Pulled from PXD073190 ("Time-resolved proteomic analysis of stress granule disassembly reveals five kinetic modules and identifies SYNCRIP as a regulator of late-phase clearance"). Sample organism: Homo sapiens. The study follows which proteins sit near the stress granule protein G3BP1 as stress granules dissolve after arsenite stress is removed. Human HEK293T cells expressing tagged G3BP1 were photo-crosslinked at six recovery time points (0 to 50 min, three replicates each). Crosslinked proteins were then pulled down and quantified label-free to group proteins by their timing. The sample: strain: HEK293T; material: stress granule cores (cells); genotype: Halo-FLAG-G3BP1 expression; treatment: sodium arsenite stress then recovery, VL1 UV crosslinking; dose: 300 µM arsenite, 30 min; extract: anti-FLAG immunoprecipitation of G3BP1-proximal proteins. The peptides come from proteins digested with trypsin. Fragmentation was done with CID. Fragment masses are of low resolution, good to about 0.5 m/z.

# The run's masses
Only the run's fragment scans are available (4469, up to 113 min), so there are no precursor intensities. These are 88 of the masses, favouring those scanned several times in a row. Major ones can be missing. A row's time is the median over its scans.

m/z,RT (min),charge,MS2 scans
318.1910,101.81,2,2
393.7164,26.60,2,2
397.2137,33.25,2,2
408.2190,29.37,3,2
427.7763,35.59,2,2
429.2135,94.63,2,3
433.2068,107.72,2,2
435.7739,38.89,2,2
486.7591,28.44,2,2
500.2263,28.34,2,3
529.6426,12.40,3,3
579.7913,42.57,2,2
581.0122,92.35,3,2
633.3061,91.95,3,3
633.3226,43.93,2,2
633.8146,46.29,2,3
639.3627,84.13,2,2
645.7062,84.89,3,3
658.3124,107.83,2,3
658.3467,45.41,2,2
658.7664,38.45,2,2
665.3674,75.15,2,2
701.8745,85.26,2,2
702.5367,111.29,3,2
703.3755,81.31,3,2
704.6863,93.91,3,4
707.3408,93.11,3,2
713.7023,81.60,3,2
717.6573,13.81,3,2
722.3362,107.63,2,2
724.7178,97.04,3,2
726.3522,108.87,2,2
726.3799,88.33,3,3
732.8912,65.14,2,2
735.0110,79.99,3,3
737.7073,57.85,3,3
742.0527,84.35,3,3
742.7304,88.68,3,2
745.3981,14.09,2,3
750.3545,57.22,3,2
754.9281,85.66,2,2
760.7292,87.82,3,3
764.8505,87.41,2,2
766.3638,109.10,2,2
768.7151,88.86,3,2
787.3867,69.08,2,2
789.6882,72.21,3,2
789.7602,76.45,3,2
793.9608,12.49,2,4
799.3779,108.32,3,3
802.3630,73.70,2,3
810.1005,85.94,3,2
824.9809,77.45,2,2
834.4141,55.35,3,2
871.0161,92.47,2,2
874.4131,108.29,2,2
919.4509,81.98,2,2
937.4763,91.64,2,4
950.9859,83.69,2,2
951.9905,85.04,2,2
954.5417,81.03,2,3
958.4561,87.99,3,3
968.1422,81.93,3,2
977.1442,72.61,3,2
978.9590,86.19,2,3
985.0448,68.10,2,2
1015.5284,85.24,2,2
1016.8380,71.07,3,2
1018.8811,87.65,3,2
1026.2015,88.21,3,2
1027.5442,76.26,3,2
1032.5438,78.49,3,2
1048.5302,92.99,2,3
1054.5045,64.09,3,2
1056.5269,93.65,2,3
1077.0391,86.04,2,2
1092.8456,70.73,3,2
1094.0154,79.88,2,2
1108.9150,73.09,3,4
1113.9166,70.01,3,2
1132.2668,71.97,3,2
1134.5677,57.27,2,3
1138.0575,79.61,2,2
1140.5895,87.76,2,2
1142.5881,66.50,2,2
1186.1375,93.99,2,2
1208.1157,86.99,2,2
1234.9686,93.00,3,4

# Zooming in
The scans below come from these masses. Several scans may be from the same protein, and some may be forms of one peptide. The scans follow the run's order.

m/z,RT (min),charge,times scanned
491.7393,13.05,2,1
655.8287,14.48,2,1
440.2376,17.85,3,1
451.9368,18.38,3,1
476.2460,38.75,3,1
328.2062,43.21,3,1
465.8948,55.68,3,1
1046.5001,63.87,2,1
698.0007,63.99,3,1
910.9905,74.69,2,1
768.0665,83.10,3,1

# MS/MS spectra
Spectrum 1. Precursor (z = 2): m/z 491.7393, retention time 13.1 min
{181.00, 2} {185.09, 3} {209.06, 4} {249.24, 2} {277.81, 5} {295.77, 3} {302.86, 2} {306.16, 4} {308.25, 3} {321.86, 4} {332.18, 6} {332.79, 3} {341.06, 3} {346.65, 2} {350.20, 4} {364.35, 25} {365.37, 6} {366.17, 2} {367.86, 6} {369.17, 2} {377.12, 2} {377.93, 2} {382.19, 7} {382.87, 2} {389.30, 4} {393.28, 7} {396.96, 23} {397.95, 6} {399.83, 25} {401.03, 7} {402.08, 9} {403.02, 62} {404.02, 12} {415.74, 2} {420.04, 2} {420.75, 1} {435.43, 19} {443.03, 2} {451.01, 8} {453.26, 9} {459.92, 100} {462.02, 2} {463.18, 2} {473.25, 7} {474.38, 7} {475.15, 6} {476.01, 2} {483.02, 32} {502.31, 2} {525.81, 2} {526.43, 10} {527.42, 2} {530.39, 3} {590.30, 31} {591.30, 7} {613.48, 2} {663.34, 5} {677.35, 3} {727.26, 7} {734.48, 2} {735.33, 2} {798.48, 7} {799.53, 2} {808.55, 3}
Annotation: y2 +MR (306.16), y3 +M[+15.9949] (453.26), y4 +H (590.30), y5^2+ +H (364.35), y6 +A (798.48), y6^2+ (399.83), y7^2+ +A (435.43), b2 +IA (185.09), b4 +AH (393.28), b5 +H (530.39), b6 +M[+15.9949] (677.35), b7 +M (808.55), prec-H2O^2+ (483.02), y4 isotope (591.30), y6 isotope (799.53)
Match: IAAHHM[+15.9949]MR (95%); alternatively IAAHHMM[+15.9949]R (5%)
The site of the modification is ambiguous.

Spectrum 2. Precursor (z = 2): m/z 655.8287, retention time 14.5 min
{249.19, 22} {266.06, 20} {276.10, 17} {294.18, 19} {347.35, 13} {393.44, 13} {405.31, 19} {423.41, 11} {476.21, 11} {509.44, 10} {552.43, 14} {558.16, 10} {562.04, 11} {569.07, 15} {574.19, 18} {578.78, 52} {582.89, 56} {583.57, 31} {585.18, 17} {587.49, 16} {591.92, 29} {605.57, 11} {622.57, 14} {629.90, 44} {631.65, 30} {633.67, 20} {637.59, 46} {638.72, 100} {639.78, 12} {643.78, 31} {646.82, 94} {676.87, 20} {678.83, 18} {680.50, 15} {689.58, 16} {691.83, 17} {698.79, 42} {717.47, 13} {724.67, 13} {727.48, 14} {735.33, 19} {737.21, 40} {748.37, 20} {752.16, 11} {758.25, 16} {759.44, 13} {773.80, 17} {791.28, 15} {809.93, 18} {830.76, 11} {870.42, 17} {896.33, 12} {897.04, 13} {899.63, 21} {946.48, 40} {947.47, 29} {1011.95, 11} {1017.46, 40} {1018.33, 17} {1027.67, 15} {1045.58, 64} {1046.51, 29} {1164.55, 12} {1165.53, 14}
Annotation: y2 +FK (294.18), y5 +KEE (680.50), y7 +HE (946.48), y8 +V (1045.58), y9^2+ +Q (587.49), b2 +HQ (266.06), b8 (1017.46), b9 +F (1164.55), b9^2+ (582.89), y2-H2O (276.10), b2-NH3 (249.19), b7-H2O (870.42), y6^2+ or y3-H2O (405.31), prec-H2O^2+ (646.82), y7 isotope (947.47), b8 isotope (1018.33), y8 isotope (1046.51)
Match: HQVHEKEEFK (99%)

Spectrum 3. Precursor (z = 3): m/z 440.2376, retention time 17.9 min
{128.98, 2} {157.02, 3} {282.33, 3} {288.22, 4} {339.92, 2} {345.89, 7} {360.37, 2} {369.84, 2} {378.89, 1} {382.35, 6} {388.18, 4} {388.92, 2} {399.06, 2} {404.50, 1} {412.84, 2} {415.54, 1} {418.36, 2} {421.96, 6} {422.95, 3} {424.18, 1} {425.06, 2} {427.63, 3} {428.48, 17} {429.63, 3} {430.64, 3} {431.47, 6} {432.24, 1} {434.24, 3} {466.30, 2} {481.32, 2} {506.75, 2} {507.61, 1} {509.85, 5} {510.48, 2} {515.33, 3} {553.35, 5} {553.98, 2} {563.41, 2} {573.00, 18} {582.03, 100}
Annotation: y5 (563.41), y13^2+ (582.03), b13^2+ or y13-H2O^2+ (573.00)
Match: RGVGSGGQGPPPPR (90%)

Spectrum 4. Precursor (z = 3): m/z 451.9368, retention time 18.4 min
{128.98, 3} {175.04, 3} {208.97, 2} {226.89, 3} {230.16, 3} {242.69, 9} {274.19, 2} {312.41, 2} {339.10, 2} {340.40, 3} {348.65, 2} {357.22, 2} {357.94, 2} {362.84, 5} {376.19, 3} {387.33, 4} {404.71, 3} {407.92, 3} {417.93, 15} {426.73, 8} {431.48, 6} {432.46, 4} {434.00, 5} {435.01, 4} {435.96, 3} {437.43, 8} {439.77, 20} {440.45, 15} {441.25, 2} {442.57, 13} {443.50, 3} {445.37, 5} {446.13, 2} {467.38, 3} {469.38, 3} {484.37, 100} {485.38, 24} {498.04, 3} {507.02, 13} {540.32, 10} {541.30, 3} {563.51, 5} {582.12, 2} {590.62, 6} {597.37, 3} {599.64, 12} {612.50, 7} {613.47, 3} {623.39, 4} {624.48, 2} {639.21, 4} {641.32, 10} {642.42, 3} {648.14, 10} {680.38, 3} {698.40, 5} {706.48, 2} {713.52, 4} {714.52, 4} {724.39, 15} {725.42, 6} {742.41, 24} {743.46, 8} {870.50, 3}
Annotation: y1 +R (175.04), y2 +V (274.19), y3 +I (387.33), y4 +P (484.37), y4^2+ (242.69), y5 +K (612.50), y6 +T (713.52), y6^2+ (357.22), y7^2+ +T (407.92), y12^2+ (599.64), b5 (469.38), b6 +A (540.32), b7 +T (641.32), b8 +T (742.41), b9 +K (870.50), b7-H2O (623.39), b8-H2O (724.39), y4 isotope (485.38), b6 isotope (541.30), y5 isotope (613.47), b7-H2O isotope (624.48), b7 isotope (642.42), b8 isotope (743.46)
Match: RPGSAATTKPIVR (99%)

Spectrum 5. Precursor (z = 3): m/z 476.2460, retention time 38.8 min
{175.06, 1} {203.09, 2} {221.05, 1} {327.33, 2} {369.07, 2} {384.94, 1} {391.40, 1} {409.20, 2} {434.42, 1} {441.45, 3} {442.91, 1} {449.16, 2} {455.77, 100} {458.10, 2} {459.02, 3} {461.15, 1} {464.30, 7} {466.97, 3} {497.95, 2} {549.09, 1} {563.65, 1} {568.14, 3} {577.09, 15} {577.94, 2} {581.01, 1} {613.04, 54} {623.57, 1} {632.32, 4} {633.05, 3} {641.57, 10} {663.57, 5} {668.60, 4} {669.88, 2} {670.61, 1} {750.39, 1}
Annotation: y5^2+ (327.33), y7^2+ +LD (441.45), y10^2+ +GTL (577.09), y11^2+ +E (641.57)
Match: SGEGTLLDLHQQK isolated at M+1 (30%); alternatively SGEGTLLDLHQ[+0.9840]QK (15%); alternatively SGEGTLLDLHQQ[+0.9840]K (15%)

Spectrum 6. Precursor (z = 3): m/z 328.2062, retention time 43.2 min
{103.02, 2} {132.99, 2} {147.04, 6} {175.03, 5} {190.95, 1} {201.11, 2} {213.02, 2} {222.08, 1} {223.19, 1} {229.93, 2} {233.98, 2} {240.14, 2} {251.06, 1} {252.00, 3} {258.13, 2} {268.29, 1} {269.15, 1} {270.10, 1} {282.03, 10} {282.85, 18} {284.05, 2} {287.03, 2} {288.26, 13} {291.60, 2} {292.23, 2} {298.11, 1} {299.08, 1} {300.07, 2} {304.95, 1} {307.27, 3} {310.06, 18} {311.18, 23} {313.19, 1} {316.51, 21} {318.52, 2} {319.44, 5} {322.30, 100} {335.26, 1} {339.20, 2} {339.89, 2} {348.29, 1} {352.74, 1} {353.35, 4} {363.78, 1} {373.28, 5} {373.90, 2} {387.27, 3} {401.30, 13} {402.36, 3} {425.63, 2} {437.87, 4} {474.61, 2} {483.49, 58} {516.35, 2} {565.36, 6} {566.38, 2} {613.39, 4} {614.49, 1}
Annotation: y1 +R (175.03), y2 +L (288.26), y3 +L (401.30), y5 +PD (613.39), y5^2+ (307.27), b5^2+ (291.60), b3-NH3 (353.35), b5-NH3 (565.36), b5-H2O^2+ (282.85), prec-H2O^3+ (322.30), y3 isotope (402.36), b5-NH3 isotope (566.38), y5 isotope (614.49)
Match: QKLPDLLR (99%)

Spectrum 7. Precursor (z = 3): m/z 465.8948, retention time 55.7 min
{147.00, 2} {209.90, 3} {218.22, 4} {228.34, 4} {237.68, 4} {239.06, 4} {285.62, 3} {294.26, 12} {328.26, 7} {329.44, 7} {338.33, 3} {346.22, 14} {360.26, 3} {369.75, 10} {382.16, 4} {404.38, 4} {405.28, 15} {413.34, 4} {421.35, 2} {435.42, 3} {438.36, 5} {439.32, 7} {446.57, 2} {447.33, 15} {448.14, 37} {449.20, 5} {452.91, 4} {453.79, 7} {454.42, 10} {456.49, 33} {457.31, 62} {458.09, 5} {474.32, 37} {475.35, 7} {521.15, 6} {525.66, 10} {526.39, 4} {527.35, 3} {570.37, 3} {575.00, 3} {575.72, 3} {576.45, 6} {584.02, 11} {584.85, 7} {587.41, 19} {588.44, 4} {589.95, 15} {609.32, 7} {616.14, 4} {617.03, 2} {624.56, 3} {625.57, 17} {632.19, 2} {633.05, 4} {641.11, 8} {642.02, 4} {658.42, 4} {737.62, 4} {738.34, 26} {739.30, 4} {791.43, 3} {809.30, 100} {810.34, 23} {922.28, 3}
Annotation: y2 +AK (218.22), y3 +Q (346.22), y4 +Q (474.32), y5 +L (587.41), y5^2+ (294.26), y6 +A (658.42), b6 (738.34), b6^2+ (369.75), b7 +A (809.30), b7^2+ (405.28), b9^2+ +LQ (525.66), b10^2+ +Q (589.95), b11^2+ +A (625.57), y3-H2O (328.26), y4-NH3 (457.31), y5-NH3 (570.37), b4 or y4-H2O (456.49), y4 isotope (475.35), y5 isotope (588.44), b6 isotope (739.30), b7 isotope (810.34)
Match: LNDLEEALQQAK + an aluminium ion in place of three protons (+23.958 Da) (site open) (90%)

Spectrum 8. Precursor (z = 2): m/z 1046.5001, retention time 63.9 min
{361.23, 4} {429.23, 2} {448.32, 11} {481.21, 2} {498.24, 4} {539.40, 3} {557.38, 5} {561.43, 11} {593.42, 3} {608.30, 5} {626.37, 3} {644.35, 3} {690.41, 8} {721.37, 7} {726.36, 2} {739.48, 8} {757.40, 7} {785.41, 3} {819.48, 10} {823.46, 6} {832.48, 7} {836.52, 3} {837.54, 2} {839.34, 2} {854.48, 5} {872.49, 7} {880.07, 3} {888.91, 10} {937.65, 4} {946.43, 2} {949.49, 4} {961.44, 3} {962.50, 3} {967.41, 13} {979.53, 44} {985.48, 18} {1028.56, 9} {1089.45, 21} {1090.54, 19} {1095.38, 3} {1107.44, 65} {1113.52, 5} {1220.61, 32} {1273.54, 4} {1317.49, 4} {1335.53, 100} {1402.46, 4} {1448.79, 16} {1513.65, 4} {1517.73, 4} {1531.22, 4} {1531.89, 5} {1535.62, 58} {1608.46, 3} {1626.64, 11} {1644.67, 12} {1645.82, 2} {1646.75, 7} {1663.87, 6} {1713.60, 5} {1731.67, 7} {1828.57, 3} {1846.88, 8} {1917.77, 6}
Annotation: y3 +DAR (361.23), y4 +S (448.32), y5 +L (561.43), y6 +E (690.41), y7 +E (819.48), y8 +C[+57.0215] (979.53), y9 +Q (1107.44), y10 +I (1220.61), y11 +D (1335.53), y12 +L (1448.79), y13 +S (1535.62), y14 +Q (1663.87), y14^2+ (832.48), y15^2+ +I (888.91), y16^2+ +D (946.43), b4 (429.23), b5 +Q (557.38), b6 +S (644.35), b7 +L (757.40), b8 +D (872.49), b9 +I (985.48), b10 +Q (1113.52), b11 +C[+57.0215] (1273.54), b13 +EE (1531.89), b14 +L (1644.67), b15 +S (1731.67), b16 +D (1846.88), b17 +A (1917.77), y8-H2O (961.44), y8-NH3 (962.50), y9-H2O (1089.45), y11-H2O (1317.49), y13-H2O (1517.73), y14-NH3 (1646.75), b5-H2O (539.40), b6-H2O (626.37), b7-H2O (739.48), b8-H2O (854.48), b9-H2O (967.41), b13-H2O (1513.65), b14-H2O (1626.64)
Match: SLDIQSLDIQC[+57.0215]EELSDAR (99%)

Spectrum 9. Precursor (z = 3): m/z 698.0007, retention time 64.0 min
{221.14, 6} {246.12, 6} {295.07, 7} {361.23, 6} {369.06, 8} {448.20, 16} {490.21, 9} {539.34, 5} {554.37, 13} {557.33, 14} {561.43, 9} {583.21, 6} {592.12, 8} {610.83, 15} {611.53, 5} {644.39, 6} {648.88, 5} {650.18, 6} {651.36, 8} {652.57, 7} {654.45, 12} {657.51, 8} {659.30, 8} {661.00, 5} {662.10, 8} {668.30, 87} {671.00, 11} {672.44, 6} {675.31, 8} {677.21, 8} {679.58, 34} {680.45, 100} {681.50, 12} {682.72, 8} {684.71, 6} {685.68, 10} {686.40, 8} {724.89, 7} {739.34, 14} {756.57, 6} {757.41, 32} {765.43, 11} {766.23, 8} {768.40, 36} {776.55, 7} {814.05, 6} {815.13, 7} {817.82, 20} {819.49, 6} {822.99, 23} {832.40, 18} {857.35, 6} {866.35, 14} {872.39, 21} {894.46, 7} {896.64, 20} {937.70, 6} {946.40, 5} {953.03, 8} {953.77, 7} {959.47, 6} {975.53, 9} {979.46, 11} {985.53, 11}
Same neutral mass as scan 8, at another charge and at about the same time. Recurring here: that scan's b9, y3, y4, y5, y7, y8, y14^2+ and y16^2+.
Annotation: y2 +AR (246.12), y3 +D (361.23), y4 +S (448.20), y5 +L (561.43), y7 +EE (819.49), y8 +C[+57.0215] (979.46), y8^2+ (490.21), y9^2+ +Q (554.37), y10^2+ +I (610.83), y11^2+ +D (668.30), y12^2+ +L (724.89), y13^2+ +S (768.40), y14^2+ +Q (832.40), y16^2+ +DI (946.40), b5 (557.33), b6 +S (644.39), b7 +L (757.41), b8 +D (872.39), b9 +I (985.53), b14^2+ (822.99), b15^2+ +S (866.35), b17^2+ +DA (959.47), y6-H2O (672.44), y11-H2O^2+ (659.30), b5-H2O (539.34), b7-H2O (739.34)
Match: SLDIQSLDIQC[+57.0215]EELSDAR (99%)

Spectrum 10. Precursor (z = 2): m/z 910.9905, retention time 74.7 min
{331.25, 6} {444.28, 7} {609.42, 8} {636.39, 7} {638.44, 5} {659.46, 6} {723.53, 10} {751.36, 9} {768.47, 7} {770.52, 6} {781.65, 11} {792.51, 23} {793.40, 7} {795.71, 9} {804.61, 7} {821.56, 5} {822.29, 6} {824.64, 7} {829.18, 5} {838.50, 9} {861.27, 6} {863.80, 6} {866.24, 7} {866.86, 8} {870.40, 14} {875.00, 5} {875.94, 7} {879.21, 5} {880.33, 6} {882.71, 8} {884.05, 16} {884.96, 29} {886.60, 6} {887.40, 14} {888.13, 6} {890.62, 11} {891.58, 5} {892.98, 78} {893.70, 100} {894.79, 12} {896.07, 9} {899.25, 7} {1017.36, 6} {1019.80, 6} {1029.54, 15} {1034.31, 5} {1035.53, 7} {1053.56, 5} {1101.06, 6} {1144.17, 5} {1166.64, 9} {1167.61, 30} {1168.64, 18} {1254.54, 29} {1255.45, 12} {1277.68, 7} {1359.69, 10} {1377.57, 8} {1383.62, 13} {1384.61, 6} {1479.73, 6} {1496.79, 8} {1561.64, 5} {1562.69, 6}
Annotation: y3 +ALK (331.25), y4 +L (444.28), y6 +SQ (659.46), y9 +E[+23.9581]LQ (1053.56), y10 +I (1166.64), y13 +ALE (1479.73), y14^2+ +Q (804.61), b7 (768.47), b9 +E[+23.9581]L (1034.31), b12 +QSQ (1377.57), b14 +LA (1561.64), y7-NH3 (770.52), y9-H2O (1035.53), y11-H2O (1277.68), y14-H2O^2+ (795.71), b6-NH3 (638.44), b7-NH3 (751.36), b9-NH3 (1017.36), b12-H2O (1359.69), b14 isotope (1562.69)
Match: NVQALEIELQSQLALK with an aluminium ion in place of three protons (+23.958 Da) (unlocalised) (40%)

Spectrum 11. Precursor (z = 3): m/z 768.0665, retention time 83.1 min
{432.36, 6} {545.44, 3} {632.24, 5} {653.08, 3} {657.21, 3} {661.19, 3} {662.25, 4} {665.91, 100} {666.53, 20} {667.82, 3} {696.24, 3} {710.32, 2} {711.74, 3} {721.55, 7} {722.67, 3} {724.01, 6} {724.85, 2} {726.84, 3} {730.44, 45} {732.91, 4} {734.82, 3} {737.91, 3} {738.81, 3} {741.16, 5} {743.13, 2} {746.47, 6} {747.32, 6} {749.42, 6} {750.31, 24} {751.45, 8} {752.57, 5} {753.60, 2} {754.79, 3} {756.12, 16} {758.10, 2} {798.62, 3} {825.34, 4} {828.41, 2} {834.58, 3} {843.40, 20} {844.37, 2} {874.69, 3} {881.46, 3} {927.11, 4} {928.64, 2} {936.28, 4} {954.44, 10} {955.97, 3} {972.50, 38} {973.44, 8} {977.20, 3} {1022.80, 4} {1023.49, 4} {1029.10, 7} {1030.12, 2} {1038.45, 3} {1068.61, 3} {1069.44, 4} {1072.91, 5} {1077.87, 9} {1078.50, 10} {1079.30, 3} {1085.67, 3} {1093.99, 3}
Annotation: y3 +WVK (432.36), y4 +L (545.44), y11^2+ (665.91), b8 (972.50), b18^2+ (1078.50), b8-H2O (954.44), b6 or y12^2+ (730.44), b7 or y14^2+ (843.40), b8 isotope (973.44)
Match: LLC[+57.0215]ETLLEPGC[+71.0371]QLESLWVK (70%)

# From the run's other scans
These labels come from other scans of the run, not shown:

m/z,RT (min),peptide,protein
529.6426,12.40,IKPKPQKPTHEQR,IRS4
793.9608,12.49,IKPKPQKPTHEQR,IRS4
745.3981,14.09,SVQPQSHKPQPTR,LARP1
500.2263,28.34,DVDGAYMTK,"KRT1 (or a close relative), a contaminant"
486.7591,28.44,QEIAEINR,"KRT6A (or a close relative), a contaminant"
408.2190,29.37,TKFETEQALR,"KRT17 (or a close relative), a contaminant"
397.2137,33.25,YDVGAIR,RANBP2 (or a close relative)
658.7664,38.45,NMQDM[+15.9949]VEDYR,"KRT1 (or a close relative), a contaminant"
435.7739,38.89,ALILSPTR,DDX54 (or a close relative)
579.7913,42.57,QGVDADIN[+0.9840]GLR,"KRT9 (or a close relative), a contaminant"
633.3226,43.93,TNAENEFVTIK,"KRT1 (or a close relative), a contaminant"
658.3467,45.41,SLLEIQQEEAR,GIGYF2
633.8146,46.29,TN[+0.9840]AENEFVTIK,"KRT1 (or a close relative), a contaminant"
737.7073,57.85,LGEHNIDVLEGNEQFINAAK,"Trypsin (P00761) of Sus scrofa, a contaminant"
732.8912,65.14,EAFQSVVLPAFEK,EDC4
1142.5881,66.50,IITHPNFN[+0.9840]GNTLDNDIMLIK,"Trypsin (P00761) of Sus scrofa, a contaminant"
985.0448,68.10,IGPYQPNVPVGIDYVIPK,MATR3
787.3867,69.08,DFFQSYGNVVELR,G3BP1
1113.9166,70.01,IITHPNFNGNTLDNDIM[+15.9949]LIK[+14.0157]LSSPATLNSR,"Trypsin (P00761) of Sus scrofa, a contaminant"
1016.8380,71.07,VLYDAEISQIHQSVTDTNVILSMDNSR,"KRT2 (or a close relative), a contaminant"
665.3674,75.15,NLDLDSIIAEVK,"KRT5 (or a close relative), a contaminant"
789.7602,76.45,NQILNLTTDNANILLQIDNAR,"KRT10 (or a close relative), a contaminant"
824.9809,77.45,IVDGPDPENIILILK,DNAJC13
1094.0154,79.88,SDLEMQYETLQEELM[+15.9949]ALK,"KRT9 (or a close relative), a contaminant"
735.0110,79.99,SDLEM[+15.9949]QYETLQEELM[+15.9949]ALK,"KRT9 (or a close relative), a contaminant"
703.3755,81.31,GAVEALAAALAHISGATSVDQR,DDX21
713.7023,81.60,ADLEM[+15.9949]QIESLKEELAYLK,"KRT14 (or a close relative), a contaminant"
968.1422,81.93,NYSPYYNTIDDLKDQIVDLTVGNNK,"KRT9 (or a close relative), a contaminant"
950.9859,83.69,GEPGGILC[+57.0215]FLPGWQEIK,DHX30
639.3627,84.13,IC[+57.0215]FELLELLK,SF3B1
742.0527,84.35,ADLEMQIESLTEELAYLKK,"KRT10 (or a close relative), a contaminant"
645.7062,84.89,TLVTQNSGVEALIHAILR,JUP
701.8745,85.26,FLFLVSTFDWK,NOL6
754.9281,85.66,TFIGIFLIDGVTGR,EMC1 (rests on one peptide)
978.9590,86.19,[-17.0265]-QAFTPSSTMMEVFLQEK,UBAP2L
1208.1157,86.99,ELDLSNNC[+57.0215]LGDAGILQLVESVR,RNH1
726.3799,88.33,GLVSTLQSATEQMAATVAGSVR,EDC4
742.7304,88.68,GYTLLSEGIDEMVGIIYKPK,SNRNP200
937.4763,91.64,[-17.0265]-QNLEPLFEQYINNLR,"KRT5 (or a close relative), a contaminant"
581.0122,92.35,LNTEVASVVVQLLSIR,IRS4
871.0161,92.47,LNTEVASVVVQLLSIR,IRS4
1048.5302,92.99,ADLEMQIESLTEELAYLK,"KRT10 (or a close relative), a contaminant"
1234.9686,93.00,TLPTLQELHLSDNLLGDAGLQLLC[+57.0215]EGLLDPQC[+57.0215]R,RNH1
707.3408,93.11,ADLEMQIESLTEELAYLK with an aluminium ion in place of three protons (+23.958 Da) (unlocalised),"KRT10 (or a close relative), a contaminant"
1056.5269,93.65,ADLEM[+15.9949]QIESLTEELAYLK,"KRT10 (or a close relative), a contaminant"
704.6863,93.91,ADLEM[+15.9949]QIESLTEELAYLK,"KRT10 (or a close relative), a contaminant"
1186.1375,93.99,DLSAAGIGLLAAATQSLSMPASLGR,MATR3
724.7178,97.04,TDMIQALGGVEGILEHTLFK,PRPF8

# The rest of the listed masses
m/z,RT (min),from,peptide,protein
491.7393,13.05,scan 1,IAAHHM[+15.9949]MR (site uncertain),CNOT1
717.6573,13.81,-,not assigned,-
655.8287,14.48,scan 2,HQVHEKEEFK,NF1
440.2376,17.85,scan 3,RGVGSGGQGPPPPR,PRRC2A
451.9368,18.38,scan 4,RPGSAATTKPIVR,CEP131
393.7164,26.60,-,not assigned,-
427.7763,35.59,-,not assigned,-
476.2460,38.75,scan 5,SGEGTLLDLHQQK isolated at M+1 (only a guess),"CEP131, if the peptide is right"
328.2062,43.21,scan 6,QKLPDLLR,CNOT1
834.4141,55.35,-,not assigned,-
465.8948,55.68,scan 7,LNDLEEALQQAK + an aluminium ion in place of three protons (+23.958 Da) (site open),"KRT2 (or a close relative), a contaminant"
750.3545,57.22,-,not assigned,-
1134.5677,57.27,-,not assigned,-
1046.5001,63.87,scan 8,SLDIQSLDIQC[+57.0215]EELSDAR,RNH1
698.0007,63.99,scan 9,SLDIQSLDIQC[+57.0215]EELSDAR,RNH1
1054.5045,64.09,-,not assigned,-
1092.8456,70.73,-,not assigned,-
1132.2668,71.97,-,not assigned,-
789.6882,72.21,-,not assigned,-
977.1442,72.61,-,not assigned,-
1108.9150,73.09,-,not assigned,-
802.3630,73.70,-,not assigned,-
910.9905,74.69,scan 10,"NVQALEIELQSQLALK plus an aluminium ion in place of three protons (+23.958 Da), site not determined (only a guess)","KRT10 (or a close relative), a contaminant, if the peptide is right"
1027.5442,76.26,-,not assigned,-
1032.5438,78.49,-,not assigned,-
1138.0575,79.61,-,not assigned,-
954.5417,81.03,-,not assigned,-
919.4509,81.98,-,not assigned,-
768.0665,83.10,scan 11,LLC[+57.0215]ETLLEPGC[+71.0371]QLESLWVK (uncertain),"RNH1, if the peptide is right"
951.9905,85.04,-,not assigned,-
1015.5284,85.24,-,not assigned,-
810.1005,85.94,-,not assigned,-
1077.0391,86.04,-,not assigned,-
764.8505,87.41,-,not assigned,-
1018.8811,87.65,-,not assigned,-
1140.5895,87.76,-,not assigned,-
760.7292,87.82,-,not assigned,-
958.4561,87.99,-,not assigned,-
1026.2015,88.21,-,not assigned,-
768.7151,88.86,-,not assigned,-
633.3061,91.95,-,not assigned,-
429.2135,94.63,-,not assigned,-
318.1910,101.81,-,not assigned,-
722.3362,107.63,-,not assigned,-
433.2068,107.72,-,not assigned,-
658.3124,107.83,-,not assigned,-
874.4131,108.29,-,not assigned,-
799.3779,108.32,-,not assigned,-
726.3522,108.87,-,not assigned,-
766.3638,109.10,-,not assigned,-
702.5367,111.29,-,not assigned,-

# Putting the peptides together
- Scans 1 and 6: 2 peptides of CCR4-NOT transcription complex subunit 1 (CNOT1, A5YKK6). These scans cover residues 151-158 and 1439-1446 of its 2376 residues.